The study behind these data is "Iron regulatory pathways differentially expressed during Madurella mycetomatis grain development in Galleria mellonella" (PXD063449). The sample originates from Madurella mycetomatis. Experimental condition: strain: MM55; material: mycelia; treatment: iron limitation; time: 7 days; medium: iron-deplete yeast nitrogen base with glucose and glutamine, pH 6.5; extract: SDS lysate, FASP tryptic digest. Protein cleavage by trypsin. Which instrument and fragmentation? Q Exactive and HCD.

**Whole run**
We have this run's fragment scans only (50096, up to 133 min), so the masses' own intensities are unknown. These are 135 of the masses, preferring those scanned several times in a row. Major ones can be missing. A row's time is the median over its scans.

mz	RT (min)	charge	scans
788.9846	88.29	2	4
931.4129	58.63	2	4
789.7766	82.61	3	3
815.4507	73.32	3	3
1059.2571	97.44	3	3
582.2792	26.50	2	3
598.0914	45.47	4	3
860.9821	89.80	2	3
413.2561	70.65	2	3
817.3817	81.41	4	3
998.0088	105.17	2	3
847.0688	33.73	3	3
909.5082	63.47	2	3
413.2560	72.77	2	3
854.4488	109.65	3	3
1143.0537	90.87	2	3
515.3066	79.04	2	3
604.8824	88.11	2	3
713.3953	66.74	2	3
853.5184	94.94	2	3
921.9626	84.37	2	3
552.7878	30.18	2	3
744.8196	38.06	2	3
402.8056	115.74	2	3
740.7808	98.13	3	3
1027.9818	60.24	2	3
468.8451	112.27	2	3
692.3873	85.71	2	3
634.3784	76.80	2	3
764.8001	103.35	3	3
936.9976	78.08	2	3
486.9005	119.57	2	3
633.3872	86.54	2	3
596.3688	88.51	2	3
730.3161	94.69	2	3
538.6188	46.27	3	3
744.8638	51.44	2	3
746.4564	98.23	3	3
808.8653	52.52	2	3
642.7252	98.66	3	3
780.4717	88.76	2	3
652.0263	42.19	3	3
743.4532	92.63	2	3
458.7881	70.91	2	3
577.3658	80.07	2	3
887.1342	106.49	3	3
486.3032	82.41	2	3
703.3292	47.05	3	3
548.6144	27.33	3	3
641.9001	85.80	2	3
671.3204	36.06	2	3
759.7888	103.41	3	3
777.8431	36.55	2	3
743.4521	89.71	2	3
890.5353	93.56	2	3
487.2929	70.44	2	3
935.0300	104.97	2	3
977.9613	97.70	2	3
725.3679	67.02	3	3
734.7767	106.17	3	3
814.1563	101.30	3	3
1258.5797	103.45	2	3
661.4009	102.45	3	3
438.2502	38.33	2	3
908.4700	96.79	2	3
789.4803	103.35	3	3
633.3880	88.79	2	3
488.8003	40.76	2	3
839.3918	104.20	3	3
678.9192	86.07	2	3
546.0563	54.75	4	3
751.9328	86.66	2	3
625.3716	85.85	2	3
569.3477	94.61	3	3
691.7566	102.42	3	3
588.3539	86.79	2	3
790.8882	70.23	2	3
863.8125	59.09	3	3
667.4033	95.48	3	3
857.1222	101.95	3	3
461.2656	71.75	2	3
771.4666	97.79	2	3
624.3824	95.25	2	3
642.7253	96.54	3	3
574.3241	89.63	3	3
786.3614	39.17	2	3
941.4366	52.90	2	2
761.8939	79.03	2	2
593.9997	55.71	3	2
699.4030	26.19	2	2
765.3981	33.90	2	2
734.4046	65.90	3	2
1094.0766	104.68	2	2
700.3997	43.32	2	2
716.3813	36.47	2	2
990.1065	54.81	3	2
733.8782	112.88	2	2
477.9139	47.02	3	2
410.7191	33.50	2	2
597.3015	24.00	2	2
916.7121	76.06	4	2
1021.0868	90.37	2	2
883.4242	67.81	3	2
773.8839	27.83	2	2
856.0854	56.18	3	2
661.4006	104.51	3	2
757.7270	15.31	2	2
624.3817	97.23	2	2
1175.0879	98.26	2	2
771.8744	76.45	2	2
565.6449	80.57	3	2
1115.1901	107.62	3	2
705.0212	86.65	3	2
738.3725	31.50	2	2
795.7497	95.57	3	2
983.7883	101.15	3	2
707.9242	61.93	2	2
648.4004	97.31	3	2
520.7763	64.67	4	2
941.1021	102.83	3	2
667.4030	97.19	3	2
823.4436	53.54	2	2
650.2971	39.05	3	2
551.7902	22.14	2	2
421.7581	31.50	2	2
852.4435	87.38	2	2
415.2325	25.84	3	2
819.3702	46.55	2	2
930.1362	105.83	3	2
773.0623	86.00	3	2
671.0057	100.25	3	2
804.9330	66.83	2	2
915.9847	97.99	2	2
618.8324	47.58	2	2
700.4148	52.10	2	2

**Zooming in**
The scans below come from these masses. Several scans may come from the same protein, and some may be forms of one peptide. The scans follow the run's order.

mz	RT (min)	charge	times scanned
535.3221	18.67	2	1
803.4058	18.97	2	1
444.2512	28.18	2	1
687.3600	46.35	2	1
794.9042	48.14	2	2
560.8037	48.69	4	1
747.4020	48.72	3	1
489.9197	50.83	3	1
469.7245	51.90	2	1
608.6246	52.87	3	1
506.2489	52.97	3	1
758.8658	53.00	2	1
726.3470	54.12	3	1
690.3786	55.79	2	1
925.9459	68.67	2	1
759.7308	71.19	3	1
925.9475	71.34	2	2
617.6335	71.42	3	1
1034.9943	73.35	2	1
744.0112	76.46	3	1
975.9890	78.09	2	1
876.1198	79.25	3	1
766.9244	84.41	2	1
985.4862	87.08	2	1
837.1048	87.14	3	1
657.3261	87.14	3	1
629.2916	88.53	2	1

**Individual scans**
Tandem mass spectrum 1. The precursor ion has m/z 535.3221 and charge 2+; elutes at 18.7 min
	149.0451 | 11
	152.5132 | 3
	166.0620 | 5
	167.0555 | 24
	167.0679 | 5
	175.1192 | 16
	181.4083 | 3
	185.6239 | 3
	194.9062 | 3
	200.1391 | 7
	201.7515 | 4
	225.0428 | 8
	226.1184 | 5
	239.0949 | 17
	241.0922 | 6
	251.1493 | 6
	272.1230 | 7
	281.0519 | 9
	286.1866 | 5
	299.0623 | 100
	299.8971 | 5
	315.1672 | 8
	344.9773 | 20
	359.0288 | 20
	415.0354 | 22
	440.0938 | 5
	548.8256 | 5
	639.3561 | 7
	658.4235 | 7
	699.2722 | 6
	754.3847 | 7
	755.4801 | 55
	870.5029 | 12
Proposed peptide: AKDPELIKR (0.99)
Protein: Aminopeptidase (MMYC01_204192, A0A175W353)
Interpreted peaks:
175.12 → y1
200.14 → b2
286.19 → y2-17
315.17 → b3
658.42 → y5
755.48 → y6
870.50 → y7

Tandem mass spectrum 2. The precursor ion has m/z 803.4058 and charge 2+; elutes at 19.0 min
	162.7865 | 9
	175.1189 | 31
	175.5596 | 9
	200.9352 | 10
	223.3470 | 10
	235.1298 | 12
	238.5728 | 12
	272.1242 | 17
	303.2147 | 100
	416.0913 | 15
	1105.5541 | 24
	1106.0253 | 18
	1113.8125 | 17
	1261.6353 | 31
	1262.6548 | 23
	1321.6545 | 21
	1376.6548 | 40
Proposed peptide: TKDGVDETQTLDKR (0.90)
Protein: Aminopeptidase (MMYC01_204192, A0A175W353)
Interpreted peaks:
175.12 → y1
272.12 → internal DGV
303.21 → y2
1105.55 → y9
1261.64 → y11
1376.65 → y12

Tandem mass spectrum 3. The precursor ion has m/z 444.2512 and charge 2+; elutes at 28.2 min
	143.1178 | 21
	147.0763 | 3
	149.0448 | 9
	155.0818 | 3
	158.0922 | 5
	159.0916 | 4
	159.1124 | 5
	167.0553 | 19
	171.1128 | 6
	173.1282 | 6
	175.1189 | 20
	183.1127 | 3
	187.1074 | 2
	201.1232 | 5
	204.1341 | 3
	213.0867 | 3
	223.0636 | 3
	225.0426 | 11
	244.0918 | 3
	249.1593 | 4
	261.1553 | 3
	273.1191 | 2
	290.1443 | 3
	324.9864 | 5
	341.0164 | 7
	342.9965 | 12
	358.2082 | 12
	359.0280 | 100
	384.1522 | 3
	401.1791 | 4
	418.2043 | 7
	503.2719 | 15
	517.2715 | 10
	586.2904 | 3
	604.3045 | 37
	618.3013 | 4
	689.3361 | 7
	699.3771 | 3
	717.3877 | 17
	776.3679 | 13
Proposed peptide: GLLSVQDR (0.99)
Protein: Aminopeptidase (MMYC01_204192, A0A175W353)
Interpreted peaks:
143.12 → a2
158.09 → y1-17
171.11 → b2
175.12 → y1
273.12 → y2-17
290.14 → y2
401.18 → y3-17
418.20 → y3
517.27 → y4
586.29 → y5-18
604.30 → y5
699.38 → y6-18
717.39 → y6

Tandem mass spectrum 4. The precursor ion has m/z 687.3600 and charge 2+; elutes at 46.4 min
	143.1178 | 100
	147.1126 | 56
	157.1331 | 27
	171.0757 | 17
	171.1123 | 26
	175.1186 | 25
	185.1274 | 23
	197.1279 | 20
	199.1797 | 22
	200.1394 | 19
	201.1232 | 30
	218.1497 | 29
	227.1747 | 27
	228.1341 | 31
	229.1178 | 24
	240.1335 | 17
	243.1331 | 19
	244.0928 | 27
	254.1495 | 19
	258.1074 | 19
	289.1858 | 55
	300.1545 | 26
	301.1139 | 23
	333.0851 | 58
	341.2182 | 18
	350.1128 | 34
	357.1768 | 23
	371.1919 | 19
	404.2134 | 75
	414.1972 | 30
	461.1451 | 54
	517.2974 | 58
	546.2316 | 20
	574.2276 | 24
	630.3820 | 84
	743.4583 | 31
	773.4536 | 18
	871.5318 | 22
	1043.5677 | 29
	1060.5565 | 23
Proposed peptide: GIC(+57.02)GDQIIIDAAK (0.99)
Protein: Aminopeptidase (MMYC01_204192, A0A175W353)
Interpreted peaks:
143.12 → a2
147.11 → y1
171.11 → b2
199.18 → internal II-28
200.14 → y2-18
201.12 → y2-17
218.15 → y2
227.17 → internal II
229.12 → internal ID
244.09 → internal DQ
258.11 → internal DAA
289.19 → y3
300.15 → internal IDA
301.11 → internal GDQ
333.09 → internal C(+57.02)GD
357.18 → internal DQI
371.19 → internal IDAA
404.21 → y4
414.20 → internal GDQI
461.15 → internal C(+57.02)GDQ
517.30 → y5
630.38 → y6
743.46 → y7
871.53 → y8
1043.57 → y10

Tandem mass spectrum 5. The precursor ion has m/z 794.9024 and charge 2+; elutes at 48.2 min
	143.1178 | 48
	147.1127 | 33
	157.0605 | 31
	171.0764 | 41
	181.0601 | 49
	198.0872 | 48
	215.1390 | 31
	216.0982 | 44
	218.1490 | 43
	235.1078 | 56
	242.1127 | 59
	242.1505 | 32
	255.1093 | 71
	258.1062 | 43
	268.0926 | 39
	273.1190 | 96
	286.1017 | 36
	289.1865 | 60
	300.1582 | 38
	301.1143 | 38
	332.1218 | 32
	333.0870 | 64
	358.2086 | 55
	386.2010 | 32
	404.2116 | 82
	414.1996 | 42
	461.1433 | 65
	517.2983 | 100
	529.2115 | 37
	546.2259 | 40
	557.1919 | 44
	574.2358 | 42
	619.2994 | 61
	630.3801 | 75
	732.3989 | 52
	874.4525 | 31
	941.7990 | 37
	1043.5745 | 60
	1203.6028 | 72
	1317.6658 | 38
Against scan 4, this peptide measures about 215.08 Da heavier. The peaks in common include that scan's y1, y2, y3, y4, y5, y6 and y10. Shifted by that mass: scan 4's b2 to 386.20 (b5 here).
Proposed peptide: GSAGIC(+57.02)GDQIIIDAAK (0.99)
Protein: Aminopeptidase (MMYC01_204192, A0A175W353)
Interpreted peaks:
147.11 → y1
198.09 → b3-18
216.10 → b3
218.15 → y2
242.15 → internal QI
255.11 → b4-18
258.11 → internal DAA
273.12 → b4
289.19 → y3
301.11 → internal GDQ
333.09 → internal C(+57.02)GD
358.21 → a5
386.20 → b5
404.21 → y4
414.20 → internal GDQI
461.14 → internal C(+57.02)GDQ
517.30 → y5
546.23 → b6
630.38 → y6
1043.57 → y10
1203.60 → y11

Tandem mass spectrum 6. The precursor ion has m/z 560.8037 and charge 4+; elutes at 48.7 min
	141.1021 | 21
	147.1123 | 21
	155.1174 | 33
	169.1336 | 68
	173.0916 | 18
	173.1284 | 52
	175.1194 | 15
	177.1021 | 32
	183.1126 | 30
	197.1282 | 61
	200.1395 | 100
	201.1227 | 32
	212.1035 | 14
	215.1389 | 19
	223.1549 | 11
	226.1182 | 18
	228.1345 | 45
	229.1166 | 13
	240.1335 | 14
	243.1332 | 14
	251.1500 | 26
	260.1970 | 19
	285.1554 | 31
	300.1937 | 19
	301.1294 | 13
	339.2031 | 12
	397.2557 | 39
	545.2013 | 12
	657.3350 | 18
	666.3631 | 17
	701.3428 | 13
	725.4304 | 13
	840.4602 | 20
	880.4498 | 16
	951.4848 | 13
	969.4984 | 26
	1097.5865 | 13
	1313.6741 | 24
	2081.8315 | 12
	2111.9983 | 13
Proposed peptide: NIGFPVVTVSEKEDNTIHLK (0.99)
Protein: Aminopeptidase (MMYC01_204192, A0A175W353)
Interpreted peaks:
147.11 → y1
200.14 → a2
228.13 → b2
260.20 → y2
285.16 → b3
300.19 → internal VVT
397.26 → y3
657.34 → y11(2+)
725.43 → y6
840.46 → y7
951.48 → y8-18
969.50 → y8
1097.59 → y9
1313.67 → y11

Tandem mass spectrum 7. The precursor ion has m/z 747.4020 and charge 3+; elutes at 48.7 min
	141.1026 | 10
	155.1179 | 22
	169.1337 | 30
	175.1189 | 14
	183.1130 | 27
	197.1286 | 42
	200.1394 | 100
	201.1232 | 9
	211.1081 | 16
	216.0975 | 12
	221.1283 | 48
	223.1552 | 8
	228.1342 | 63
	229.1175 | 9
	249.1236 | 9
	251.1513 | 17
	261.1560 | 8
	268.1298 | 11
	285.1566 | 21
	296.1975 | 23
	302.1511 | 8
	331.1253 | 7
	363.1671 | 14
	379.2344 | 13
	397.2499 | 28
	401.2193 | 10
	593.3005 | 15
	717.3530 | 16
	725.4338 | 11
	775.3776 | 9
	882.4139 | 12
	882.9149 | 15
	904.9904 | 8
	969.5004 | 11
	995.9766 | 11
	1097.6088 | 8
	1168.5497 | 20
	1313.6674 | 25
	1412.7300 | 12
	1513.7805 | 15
Same neutral mass as scan 6, in a different charge state and at about the same time. Shared peaks include scan 6's b2, b3, y3, y6, y8, y9 and y11.
Proposed peptide: NIGFPVVTVSEKEDNTIHLK (0.99)
Protein: Aminopeptidase (MMYC01_204192, A0A175W353)
Interpreted peaks:
169.13 → internal PV-28
183.11 → internal VT-18
197.13 → internal PV
200.14 → a2
201.12 → internal VT
211.11 → b2-17
216.10 → internal NT
223.16 → internal IH-28
228.13 → b2
251.15 → internal IH
268.13 → b3-17
285.16 → b3
296.20 → internal PVV
302.15 → internal GFP
331.13 → internal DNT
397.25 → y3
401.22 → internal GFPV
725.43 → y6
904.99 → y16(2+)
969.50 → y8
1097.61 → y9
1313.67 → y11
1412.73 → y12
1513.78 → y13

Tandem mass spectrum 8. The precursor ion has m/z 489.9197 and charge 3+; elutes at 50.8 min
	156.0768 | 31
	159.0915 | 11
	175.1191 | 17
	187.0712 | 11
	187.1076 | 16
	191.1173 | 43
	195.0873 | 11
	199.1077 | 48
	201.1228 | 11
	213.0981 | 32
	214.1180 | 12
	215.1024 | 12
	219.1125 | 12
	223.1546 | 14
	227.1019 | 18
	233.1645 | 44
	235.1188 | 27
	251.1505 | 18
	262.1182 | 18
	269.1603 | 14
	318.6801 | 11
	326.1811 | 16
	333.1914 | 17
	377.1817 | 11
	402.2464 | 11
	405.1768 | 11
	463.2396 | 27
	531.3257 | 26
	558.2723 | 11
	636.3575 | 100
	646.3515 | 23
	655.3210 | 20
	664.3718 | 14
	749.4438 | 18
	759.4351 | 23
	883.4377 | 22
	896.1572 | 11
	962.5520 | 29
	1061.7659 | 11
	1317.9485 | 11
Proposed peptide: no peptide assigned

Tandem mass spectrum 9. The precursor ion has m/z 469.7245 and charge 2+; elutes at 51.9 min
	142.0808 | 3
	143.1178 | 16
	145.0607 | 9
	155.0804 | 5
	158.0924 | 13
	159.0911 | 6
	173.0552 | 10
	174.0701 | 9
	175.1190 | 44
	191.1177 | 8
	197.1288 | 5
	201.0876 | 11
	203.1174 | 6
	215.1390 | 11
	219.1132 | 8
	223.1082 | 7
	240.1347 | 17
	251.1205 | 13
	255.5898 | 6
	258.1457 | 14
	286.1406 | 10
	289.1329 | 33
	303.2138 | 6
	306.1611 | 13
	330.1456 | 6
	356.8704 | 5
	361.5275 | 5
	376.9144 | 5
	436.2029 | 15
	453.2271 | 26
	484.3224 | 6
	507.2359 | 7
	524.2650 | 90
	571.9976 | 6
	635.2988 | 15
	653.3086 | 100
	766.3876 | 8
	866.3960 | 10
Proposed peptide: DGLEAFMR (0.99)
Protein: Aminopeptidase (MMYC01_204192, A0A175W353)
Interpreted peaks:
145.06 → a2
158.09 → y1-17
173.06 → b2
175.12 → y1
191.12 → internal AF-28
201.09 → internal EA
219.11 → internal AF
258.15 → a3
286.14 → b3
289.13 → y2-17
306.16 → y2
436.20 → y3-17
453.23 → y3
507.24 → y4-17
524.27 → y4
635.30 → y5-18
653.31 → y5
766.39 → y6

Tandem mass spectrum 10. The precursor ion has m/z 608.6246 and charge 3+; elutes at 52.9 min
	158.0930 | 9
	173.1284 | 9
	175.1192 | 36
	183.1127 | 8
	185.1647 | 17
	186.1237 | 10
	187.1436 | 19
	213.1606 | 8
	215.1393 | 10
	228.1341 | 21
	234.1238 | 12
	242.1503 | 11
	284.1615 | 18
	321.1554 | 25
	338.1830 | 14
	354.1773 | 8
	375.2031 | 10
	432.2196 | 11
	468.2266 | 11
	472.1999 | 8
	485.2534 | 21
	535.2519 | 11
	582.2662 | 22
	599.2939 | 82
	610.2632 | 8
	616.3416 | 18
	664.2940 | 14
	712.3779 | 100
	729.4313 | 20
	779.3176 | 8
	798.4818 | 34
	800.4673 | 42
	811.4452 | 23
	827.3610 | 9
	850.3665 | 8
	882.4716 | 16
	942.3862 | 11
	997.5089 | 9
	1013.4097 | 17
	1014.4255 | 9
Proposed peptide: YGGKEEYDAVLNFYR (0.99)
Protein: Aminopeptidase (MMYC01_204192, A0A175W353)
Interpreted peaks:
158.09 → y1-17
175.12 → y1
185.16 → internal VL-28
186.12 → internal GK
213.16 → internal VL
228.13 → internal LN
321.16 → y2-17
338.18 → y2
375.20 → internal LNF
468.23 → y3-17
485.25 → y3
535.25 → b5
582.27 → y4-17
599.29 → y4
664.29 → b6
712.38 → y5
811.45 → y6
827.36 → b7
942.39 → b8
997.51 → y8

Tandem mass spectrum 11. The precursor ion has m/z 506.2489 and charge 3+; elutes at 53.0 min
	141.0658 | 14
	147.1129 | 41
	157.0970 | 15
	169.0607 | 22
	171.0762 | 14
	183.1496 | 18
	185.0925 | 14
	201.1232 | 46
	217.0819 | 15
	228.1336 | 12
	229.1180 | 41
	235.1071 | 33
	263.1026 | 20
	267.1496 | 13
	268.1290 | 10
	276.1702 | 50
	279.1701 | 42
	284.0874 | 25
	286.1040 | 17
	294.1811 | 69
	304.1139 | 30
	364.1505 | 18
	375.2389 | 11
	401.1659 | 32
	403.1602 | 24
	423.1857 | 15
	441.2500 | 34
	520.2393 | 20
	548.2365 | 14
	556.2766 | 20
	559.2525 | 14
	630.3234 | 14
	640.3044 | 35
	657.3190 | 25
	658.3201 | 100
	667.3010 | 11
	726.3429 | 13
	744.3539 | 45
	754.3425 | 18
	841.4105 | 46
Proposed peptide: EGDFKVPSTDFFK (0.99)
Protein: Aminopeptidase (MMYC01_204192, A0A175W353)
Interpreted peaks:
147.11 → y1
157.10 → internal PS-28
169.06 → b2-18
185.09 → internal PS
217.08 → internal TD
235.11 → internal DF-28
263.10 → internal DF
276.17 → y2-18
284.09 → b3-18
286.10 → internal STD-18
294.18 → y2
304.11 → internal STD
364.15 → internal TDF
375.24 → internal FKV
401.17 → internal PSTD
441.25 → y3
548.24 → internal PSTDF
556.28 → y4
559.25 → b5-18
657.32 → y5
658.32 → b6-18
726.34 → y6-18
744.35 → y6
841.41 → y7

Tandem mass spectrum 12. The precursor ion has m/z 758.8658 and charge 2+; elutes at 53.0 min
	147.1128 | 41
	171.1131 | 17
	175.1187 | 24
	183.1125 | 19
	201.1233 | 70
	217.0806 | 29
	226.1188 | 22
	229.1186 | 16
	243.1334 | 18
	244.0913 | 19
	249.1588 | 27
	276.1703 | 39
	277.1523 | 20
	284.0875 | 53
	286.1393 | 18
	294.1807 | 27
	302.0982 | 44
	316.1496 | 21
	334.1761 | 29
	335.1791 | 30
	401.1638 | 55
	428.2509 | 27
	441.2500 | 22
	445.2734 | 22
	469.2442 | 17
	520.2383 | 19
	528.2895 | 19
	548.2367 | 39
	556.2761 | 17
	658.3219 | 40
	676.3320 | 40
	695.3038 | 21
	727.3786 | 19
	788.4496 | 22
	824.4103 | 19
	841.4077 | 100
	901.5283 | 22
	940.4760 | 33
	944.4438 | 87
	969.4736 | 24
The same neutral mass as scan 11, at another charge and at about the same time. The peaks in common include that scan's y1, y2, y3, y4 and y7.
Proposed peptide: EGDFKVPSTDFFK (0.99)
Protein: Aminopeptidase (MMYC01_204192, A0A175W353)
Interpreted peaks:
147.11 → y1
217.08 → internal TD
276.17 → y2-18
277.15 → y2-17
284.09 → b3-18
286.14 → internal PST
294.18 → y2
302.10 → b3
401.16 → internal PSTD
441.25 → y3
548.24 → internal PSTDF
556.28 → y4
658.32 → b6-18
676.33 → b6
695.30 → internal PSTDFF
841.41 → y7
940.48 → y8
944.44 → b9-17

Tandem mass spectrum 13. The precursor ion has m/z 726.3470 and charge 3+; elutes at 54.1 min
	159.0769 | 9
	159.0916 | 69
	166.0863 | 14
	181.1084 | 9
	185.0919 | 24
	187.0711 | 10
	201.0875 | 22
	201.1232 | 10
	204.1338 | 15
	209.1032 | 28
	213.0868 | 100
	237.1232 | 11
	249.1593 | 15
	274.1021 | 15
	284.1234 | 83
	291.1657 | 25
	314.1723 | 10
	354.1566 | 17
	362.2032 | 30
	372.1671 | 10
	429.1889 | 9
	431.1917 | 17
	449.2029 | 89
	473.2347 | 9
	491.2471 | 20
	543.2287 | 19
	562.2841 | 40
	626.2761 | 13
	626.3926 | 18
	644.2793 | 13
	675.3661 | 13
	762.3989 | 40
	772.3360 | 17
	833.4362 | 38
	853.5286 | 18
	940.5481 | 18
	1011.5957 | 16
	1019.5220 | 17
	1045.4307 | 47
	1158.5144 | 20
Proposed peptide: HAYGNTQTGDLWASLAEASGK (0.99)
Protein: Aminopeptidase (MMYC01_204192, A0A175W353)
Interpreted peaks:
159.08 → internal TG
159.09 → immonium W
181.11 → a2
201.09 → internal AE
201.12 → internal SL
204.13 → y2
209.10 → b2
237.12 → y5-18(2+)
274.10 → internal TGD
291.17 → y3
314.17 → internal LAE
354.16 → b3-18
362.20 → y4
372.17 → b3
429.19 → b4
473.23 → y5-18
491.25 → y5
543.23 → b5
562.28 → y6
626.28 → b6-18
644.28 → b6
675.37 → y7
762.40 → y8
772.34 → b7
833.44 → y9
1019.52 → y10
1045.43 → b10
1158.51 → b11

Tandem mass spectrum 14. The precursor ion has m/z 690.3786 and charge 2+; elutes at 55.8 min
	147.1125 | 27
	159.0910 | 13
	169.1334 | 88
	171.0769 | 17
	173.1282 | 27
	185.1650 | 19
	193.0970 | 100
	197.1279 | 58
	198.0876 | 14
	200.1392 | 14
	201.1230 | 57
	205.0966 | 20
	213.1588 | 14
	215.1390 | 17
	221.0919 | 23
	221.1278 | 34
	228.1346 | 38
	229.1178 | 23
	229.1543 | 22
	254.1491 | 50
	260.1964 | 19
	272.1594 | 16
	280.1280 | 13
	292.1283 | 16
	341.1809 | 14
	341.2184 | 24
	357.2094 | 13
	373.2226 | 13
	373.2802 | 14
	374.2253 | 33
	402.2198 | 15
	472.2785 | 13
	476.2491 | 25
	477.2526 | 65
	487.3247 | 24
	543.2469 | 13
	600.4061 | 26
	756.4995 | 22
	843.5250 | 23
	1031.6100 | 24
Proposed peptide: GYQSTSGVLNLLK (0.99)
Protein: Aminopeptidase (MMYC01_204192, A0A175W353)
Interpreted peaks:
147.11 → y1
193.10 → a2
221.09 → b2
260.20 → y2
341.22 → internal LNL
357.21 → internal SGVL
373.28 → y3
487.32 → y4
600.41 → y5
756.50 → y7
843.53 → y8
1031.61 → y10

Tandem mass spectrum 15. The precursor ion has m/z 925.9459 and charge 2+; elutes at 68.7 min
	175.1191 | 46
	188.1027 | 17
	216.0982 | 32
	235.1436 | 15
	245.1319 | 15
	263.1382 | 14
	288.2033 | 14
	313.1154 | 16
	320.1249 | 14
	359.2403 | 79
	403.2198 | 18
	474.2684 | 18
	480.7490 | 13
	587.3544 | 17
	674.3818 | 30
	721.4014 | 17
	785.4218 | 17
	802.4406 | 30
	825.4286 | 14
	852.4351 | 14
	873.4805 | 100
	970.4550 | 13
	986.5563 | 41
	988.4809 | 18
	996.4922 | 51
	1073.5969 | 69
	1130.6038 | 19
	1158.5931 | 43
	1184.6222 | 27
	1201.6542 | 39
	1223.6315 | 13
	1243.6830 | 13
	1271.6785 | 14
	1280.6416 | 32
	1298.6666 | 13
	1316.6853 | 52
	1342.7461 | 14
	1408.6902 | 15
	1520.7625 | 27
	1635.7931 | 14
Proposed peptide: NTN(+0.98)GFDQSLAQSLDAIR (0.99)
Protein: Aminopeptidase (MMYC01_204192, A0A175W353)
Interpreted peaks:
175.12 → y1
188.10 → a2
216.10 → b2
288.20 → y2
313.12 → b3-18
320.12 → internal N(+0.98)GF
359.24 → y3
474.27 → y4
587.35 → y5
674.38 → y6
785.42 → y7-17
802.44 → y7
873.48 → y8
986.56 → y9
1073.60 → y10
1184.62 → y11-17
1201.65 → y11
1298.67 → y12-18
1316.69 → y12
1520.76 → y14
1635.79 → y15

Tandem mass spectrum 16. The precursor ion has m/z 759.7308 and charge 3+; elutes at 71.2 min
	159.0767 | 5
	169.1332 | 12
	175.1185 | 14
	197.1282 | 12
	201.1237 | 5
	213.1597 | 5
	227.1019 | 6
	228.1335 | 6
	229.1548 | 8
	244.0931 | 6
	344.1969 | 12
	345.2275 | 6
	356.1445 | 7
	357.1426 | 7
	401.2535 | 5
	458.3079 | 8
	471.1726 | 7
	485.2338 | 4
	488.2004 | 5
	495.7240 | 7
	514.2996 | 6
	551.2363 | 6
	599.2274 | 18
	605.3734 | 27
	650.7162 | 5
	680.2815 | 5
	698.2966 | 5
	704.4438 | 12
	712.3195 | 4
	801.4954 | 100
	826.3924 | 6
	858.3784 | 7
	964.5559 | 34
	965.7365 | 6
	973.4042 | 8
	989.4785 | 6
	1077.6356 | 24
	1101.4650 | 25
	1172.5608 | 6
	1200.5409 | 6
Proposed peptide: TGDTKPEEDQVLYPVFLGLR (0.99)
Protein: Aminopeptidase (MMYC01_204192, A0A175W353)
Interpreted peaks:
159.08 → b2
169.13 → internal PV-28
175.12 → y1
197.13 → internal PV
213.16 → internal VL
227.10 → internal PE
228.13 → internal QV
244.09 → internal DQ
344.20 → internal PVF
345.23 → y3
356.14 → internal PEE
357.14 → b4-18
401.25 → y7(2+)
458.31 → y4
471.17 → internal PEED
485.23 → b5-18
514.30 → internal PVFLG
551.24 → b10(2+)
599.23 → internal PEEDQ
605.37 → y5
698.30 → internal PEEDQV
704.44 → y6
712.32 → b7-17
801.50 → y7
858.38 → b8
964.56 → y8
973.40 → b9
1077.64 → y9
1101.47 → b10
1200.54 → b11

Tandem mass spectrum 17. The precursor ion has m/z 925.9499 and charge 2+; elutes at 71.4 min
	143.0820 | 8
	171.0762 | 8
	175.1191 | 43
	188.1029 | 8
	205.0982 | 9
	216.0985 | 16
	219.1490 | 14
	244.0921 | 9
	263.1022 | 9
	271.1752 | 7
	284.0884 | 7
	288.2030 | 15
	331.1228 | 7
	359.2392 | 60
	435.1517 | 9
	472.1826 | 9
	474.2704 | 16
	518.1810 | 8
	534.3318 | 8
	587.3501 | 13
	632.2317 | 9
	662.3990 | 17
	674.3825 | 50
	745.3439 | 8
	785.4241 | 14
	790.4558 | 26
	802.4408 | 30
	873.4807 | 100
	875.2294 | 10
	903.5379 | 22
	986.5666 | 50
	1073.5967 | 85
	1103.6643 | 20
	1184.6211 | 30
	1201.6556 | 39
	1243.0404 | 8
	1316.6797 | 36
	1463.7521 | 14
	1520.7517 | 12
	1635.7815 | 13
The same precursor as scan 15, but 3 min later. Recurring here: that scan's y7, y8, y9, y10, y11, y12, y14 and y15.
Proposed peptide: NTN(+0.98)GFDQSLAQSLDAIR (0.90)
Protein: Aminopeptidase (MMYC01_204192, A0A175W353)
Interpreted peaks:
175.12 → y1
188.10 → a2
205.10 → internal GF
216.10 → b2
244.09 → internal DQ
263.10 → internal FD
271.18 → y2-17
288.20 → y2
331.12 → b3
359.24 → y3
435.15 → internal N(+0.98)GFD
474.27 → y4
518.18 → b5-17
587.35 → y5
632.23 → b6-18
674.38 → y6
785.42 → y7-17
802.44 → y7
873.48 → y8
986.57 → y9
1073.60 → y10
1184.62 → y11-17
1201.66 → y11
1316.68 → y12
1463.75 → y13
1520.75 → y14
1635.78 → y15

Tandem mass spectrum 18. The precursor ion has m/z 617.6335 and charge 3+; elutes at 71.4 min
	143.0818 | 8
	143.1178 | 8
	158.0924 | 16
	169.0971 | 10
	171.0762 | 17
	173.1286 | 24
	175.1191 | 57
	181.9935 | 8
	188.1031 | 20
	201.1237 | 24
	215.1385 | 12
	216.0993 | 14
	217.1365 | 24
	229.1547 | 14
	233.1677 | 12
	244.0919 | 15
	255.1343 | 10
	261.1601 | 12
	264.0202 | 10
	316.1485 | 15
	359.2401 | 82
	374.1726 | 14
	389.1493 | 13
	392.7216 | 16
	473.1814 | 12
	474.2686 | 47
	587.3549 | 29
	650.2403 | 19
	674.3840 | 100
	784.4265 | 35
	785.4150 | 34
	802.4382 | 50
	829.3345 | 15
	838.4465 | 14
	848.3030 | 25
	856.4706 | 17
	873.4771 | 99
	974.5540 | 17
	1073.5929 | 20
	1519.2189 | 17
The same neutral mass as scan 15, at another charge, but 3 min later. Shared peaks include that scan's y1, y3, y4, y5, y6, y7, y8 and y10.
Proposed peptide: NTN(+0.98)GFDQSLAQSLDAIR (0.90)
Protein: Aminopeptidase (MMYC01_204192, A0A175W353)
Interpreted peaks:
158.09 → y1-17
173.13 → internal SL-28
175.12 → y1
188.10 → a2
201.12 → internal SL
216.10 → b2
244.09 → internal DQ
316.15 → internal SLD
359.24 → y3
392.72 → y7-18(2+)
474.27 → y4
587.35 → y5
650.24 → b6
674.38 → y6
784.43 → y7-18
785.42 → y7-17
802.44 → y7
848.30 → b8-17
873.48 → y8
1073.59 → y10

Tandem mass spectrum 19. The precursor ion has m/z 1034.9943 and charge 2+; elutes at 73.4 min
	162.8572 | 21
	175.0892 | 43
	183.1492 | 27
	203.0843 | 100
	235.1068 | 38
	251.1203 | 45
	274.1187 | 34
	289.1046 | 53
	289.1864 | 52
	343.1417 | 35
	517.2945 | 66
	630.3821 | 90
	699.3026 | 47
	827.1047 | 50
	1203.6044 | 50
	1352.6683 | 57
Compared with scan 5, the neutral mass is about 480.18 Da heavier. The peaks in common include scan 5's y3, y5, y6 and y11.
Proposed peptide: AMMFGSAGIC(+57.02)GDQIIIDAAK (0.90)
Protein: Aminopeptidase (MMYC01_204192, A0A175W353)
Interpreted peaks:
175.09 → a2
203.08 → b2
289.19 → y3
517.29 → y5
630.38 → y6
1203.60 → y11

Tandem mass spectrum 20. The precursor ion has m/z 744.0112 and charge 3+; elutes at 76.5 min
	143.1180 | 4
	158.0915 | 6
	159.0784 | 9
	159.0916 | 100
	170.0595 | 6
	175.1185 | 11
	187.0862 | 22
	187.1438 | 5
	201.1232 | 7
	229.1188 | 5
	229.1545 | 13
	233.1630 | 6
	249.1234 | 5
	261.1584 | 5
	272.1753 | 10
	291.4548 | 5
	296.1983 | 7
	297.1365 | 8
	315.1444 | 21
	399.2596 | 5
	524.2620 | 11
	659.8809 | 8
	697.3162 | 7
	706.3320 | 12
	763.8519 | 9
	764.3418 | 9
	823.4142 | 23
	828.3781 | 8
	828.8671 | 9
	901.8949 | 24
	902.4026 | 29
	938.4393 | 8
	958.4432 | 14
Proposed peptide: GAWIFEDESTRDGLEAFMR (0.99)
Protein: Aminopeptidase (MMYC01_204192, A0A175W353)
Interpreted peaks:
158.09 → y1-17
159.09 → immonium W
175.12 → y1
233.16 → internal IF-28
261.16 → internal IF
297.14 → b3-18
315.14 → b3
524.26 → y4
697.32 → y12-18(2+)
706.33 → y12(2+)
763.85 → y13(2+)
823.41 → y7
828.38 → y14(2+)
901.89 → y15(2+)
902.40 → y15(2+) 13C
938.44 → y8
958.44 → y16(2+)

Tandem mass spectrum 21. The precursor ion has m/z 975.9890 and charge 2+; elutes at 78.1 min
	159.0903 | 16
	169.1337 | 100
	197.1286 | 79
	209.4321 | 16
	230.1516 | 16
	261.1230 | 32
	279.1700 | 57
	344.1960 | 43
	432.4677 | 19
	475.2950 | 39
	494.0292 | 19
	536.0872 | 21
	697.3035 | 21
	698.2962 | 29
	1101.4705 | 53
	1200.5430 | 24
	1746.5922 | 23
Relative to scan 16, the neutral mass is about 326.21 Da lighter. Recurring here: that scan's b10 and b11. Moved by the same mass: scan 16's y5 to 279.17 (y2 here), y7 to 475.30 (y4 here).
Proposed peptide: TGDTKPEEDQVLYPVFL (0.90)
Protein: Aminopeptidase (MMYC01_204192, A0A175W353)
Interpreted peaks:
279.17 → y2
344.20 → internal PVF
475.30 → y4
698.30 → internal PEEDQV
1101.47 → b10
1200.54 → b11

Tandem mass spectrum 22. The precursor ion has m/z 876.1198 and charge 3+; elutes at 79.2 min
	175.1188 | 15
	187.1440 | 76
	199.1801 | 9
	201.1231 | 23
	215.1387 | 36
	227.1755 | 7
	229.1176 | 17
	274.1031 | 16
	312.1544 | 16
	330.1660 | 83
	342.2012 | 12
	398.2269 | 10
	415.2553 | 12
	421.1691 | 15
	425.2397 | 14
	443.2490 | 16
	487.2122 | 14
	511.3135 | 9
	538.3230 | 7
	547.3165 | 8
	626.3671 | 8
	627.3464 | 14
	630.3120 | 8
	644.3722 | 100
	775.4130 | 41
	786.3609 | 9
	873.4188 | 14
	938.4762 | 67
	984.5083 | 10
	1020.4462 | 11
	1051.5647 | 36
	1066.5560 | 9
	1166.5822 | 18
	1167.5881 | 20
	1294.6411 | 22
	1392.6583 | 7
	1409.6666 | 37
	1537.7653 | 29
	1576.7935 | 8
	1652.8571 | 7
Proposed peptide: TLDLLFSGEIKDQDIYMPTTGLR (0.99)
Protein: Aminopeptidase (MMYC01_204192, A0A175W353)
Interpreted peaks:
175.12 → y1
187.14 → a2
199.18 → internal LL-28
201.12 → internal LD-28
215.14 → b2
227.18 → internal LL
229.12 → internal LD
274.10 → internal SGE
312.15 → b3-18
330.17 → b3
342.20 → internal LDL
415.26 → a4
421.17 → internal FSGE
425.24 → b4-18
443.25 → b4
487.21 → internal KDQD
538.32 → b5-18
547.32 → y5
626.37 → y6-18
627.35 → y6-17
644.37 → y6
775.41 → y7
938.48 → y8
1051.56 → y9
1166.58 → y10
1167.59 → y10 13C
1294.64 → y11
1409.67 → y12
1537.77 → y13

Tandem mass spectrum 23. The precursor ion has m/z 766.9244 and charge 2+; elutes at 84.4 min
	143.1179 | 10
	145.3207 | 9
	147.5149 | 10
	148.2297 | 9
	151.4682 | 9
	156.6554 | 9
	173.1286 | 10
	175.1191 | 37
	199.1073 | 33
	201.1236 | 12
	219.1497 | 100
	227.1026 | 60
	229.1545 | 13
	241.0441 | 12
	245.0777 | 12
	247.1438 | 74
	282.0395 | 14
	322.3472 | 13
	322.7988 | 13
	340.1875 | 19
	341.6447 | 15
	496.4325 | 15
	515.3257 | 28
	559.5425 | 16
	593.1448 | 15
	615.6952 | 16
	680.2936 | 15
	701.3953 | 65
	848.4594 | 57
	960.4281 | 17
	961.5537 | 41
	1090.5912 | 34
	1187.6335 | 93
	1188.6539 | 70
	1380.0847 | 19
Proposed peptide: FVVPELFGENLIR (0.99)
Protein: Pre-mRNA-splicing factor CWC22 (MMYC01_206149, A0A175W0I1)
Interpreted peaks:
175.12 → y1
199.11 → internal PE-28
219.15 → a2
227.10 → internal PE
247.14 → b2
340.19 → internal PEL
515.33 → y4
701.40 → y6
848.46 → y7
961.55 → y8
1090.59 → y9
1187.63 → y10

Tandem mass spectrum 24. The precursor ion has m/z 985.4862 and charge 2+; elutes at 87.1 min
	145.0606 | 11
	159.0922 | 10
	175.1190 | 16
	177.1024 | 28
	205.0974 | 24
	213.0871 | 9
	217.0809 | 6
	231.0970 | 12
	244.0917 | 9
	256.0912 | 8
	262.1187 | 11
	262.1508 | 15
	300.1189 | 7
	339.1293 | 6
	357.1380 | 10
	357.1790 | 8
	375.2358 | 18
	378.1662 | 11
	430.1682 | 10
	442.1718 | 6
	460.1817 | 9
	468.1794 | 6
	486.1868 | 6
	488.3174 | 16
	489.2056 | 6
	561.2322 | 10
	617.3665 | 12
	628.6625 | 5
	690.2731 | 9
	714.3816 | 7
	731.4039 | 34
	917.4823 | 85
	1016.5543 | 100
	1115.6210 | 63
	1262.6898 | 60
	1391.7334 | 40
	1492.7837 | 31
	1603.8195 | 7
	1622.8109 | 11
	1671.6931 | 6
Proposed peptide: GFGSETEFVVWNEIISR (0.99)
Protein: Aminopeptidase (MMYC01_204192, A0A175W353)
Interpreted peaks:
145.06 → internal GS
159.09 → immonium W
175.12 → y1
177.10 → a2
205.10 → b2
213.09 → internal ET-18
217.08 → internal SE
231.10 → internal ET
244.09 → internal NE
262.12 → b3
262.15 → y2
357.18 → internal NEI
375.24 → y3
378.17 → internal TEF
460.18 → b5-18
488.32 → y4
561.23 → b6-18
617.37 → y5
690.27 → b7-18
714.38 → y6-17
731.40 → y6
917.48 → y7
1016.55 → y8
1115.62 → y9
1262.69 → y10
1391.73 → y11
1492.78 → y12
1603.82 → y13-18

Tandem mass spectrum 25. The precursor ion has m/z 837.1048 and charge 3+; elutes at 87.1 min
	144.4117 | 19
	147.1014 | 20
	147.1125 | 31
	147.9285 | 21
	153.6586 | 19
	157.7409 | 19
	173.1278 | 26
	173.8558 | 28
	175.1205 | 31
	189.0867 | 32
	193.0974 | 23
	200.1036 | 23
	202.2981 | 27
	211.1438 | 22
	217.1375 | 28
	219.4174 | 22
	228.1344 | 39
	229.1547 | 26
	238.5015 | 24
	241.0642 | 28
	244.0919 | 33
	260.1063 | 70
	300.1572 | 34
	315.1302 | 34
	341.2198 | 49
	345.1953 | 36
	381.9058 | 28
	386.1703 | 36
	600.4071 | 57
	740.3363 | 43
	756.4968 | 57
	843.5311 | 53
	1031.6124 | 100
Compared with scan 14, the neutral mass is about 1129.55 Da heavier. The peaks in common include that scan's y1, y5, y7, y8 and y10.
Proposed peptide: AGMIADAGALATSGYQSTSGVLNLLK (0.60); alternatively something unlisted (0.40)
Protein: Aminopeptidase (MMYC01_204192, A0A175W353), if the peptide is right
Interpreted peaks:
147.11 → y1
200.10 → internal AGA
244.09 → internal DAG
260.11 → b3
300.16 → internal IAD
315.13 → internal ADAG
341.22 → internal LNL
600.41 → y5
740.34 → b9-18
756.50 → y7
843.53 → y8
1031.61 → y10

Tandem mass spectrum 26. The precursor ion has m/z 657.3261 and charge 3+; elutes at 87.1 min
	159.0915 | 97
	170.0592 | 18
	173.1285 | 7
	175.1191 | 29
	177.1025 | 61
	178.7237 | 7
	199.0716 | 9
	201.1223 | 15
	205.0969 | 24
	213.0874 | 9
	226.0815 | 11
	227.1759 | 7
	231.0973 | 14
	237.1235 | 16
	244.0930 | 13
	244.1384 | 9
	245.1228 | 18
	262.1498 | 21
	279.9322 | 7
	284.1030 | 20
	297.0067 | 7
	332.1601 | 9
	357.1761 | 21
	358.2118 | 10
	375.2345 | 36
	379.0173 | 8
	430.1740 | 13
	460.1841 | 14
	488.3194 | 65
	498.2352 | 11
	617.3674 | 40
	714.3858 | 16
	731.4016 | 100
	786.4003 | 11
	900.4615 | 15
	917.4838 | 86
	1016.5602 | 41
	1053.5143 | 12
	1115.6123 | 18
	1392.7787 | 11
The same neutral mass as scan 24, at another charge and at about the same time. Recurring here: that scan's y2, y3, y4, y5, y6, y7, y8 and y9.
Proposed peptide: GFGSETEFVVWNEIISR (0.99)
Protein: Aminopeptidase (MMYC01_204192, A0A175W353)
Interpreted peaks:
159.09 → immonium W
173.13 → internal IS-28
175.12 → y1
177.10 → a2
201.12 → internal IS
205.10 → b2
213.09 → internal ET-18
226.08 → internal NE-18
227.18 → internal II
231.10 → internal ET
244.09 → internal NE
244.14 → y2-18
245.12 → y2-17
262.15 → y2
357.18 → internal NEI
358.21 → y3-17
375.23 → y3
430.17 → internal WNE
460.18 → b5-18
488.32 → y4
617.37 → y5
714.39 → y6-17
731.40 → y6
900.46 → y7-17
917.48 → y7
1016.56 → y8
1115.61 → y9

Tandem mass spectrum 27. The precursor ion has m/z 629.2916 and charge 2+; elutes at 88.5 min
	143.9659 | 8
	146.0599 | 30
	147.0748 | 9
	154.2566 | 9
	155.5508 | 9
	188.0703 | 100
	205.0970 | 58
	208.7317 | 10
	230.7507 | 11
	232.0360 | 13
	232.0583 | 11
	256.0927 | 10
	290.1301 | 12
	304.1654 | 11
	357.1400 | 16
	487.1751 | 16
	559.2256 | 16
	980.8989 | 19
Proposed peptide: GFGSETEFVVW (0.60); alternatively something unlisted (0.40)
Protein: Aminopeptidase (MMYC01_204192, A0A175W353), if the peptide is right
Interpreted peaks:
205.10 → b2
304.17 → y2

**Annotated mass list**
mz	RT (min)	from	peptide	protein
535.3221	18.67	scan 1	AKDPELIKR	Aminopeptidase (A0A175W353)
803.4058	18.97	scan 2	TKDGVDETQTLDKR	Aminopeptidase (A0A175W353)
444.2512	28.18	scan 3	GLLSVQDR	Aminopeptidase (A0A175W353)
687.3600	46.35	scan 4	GIC(+57.02)GDQIIIDAAK	Aminopeptidase (A0A175W353)
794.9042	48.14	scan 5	GSAGIC(+57.02)GDQIIIDAAK	Aminopeptidase (A0A175W353)
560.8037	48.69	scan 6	NIGFPVVTVSEKEDNTIHLK	Aminopeptidase (A0A175W353)
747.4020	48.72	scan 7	NIGFPVVTVSEKEDNTIHLK	Aminopeptidase (A0A175W353)
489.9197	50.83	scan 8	no label	-
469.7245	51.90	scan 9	DGLEAFMR	Aminopeptidase (A0A175W353)
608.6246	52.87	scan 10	YGGKEEYDAVLNFYR	Aminopeptidase (A0A175W353)
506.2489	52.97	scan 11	EGDFKVPSTDFFK	Aminopeptidase (A0A175W353)
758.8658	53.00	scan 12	EGDFKVPSTDFFK	Aminopeptidase (A0A175W353)
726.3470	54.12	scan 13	HAYGNTQTGDLWASLAEASGK	Aminopeptidase (A0A175W353)
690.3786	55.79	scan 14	GYQSTSGVLNLLK	Aminopeptidase (A0A175W353)
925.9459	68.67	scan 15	NTN(+0.98)GFDQSLAQSLDAIR	Aminopeptidase (A0A175W353)
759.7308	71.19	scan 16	TGDTKPEEDQVLYPVFLGLR	Aminopeptidase (A0A175W353)
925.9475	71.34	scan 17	NTN(+0.98)GFDQSLAQSLDAIR	Aminopeptidase (A0A175W353)
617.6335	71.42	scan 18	NTN(+0.98)GFDQSLAQSLDAIR	Aminopeptidase (A0A175W353)
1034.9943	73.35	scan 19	AMMFGSAGIC(+57.02)GDQIIIDAAK	Aminopeptidase (A0A175W353)
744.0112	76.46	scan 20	GAWIFEDESTRDGLEAFMR	Aminopeptidase (A0A175W353)
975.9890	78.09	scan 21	TGDTKPEEDQVLYPVFL	Aminopeptidase (A0A175W353)
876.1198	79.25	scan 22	TLDLLFSGEIKDQDIYMPTTGLR	Aminopeptidase (A0A175W353)
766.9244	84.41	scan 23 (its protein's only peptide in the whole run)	FVVPELFGENLIR	Pre-mRNA-splicing factor CWC22 (A0A175W0I1) (rests on one peptide)
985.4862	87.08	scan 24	GFGSETEFVVWNEIISR	Aminopeptidase (A0A175W353)
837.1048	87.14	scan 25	AGMIADAGALATSGYQSTSGVLNLLK (uncertain)	Aminopeptidase (A0A175W353), if the peptide is right
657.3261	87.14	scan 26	GFGSETEFVVWNEIISR	Aminopeptidase (A0A175W353)
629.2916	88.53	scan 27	GFGSETEFVVW (uncertain)	Aminopeptidase (A0A175W353), if the peptide is right

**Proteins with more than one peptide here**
- Scans 1, 2, 3, 4, 5, 6, 7, 9, 10, 11, 12, 13, 14, 15, 16, 17, 18, 19, 20, 21, 22, 24 and 26: 18 peptides of Aminopeptidase (MMYC01_204192, A0A175W353). These scans cover residues 440-460, 472-491, 498-544, 572-579, 593-622, 628-646, 673-692, 721-735, 753-784 and 843-859 of its 883 residues. Scans 25 and 27 may belong here too.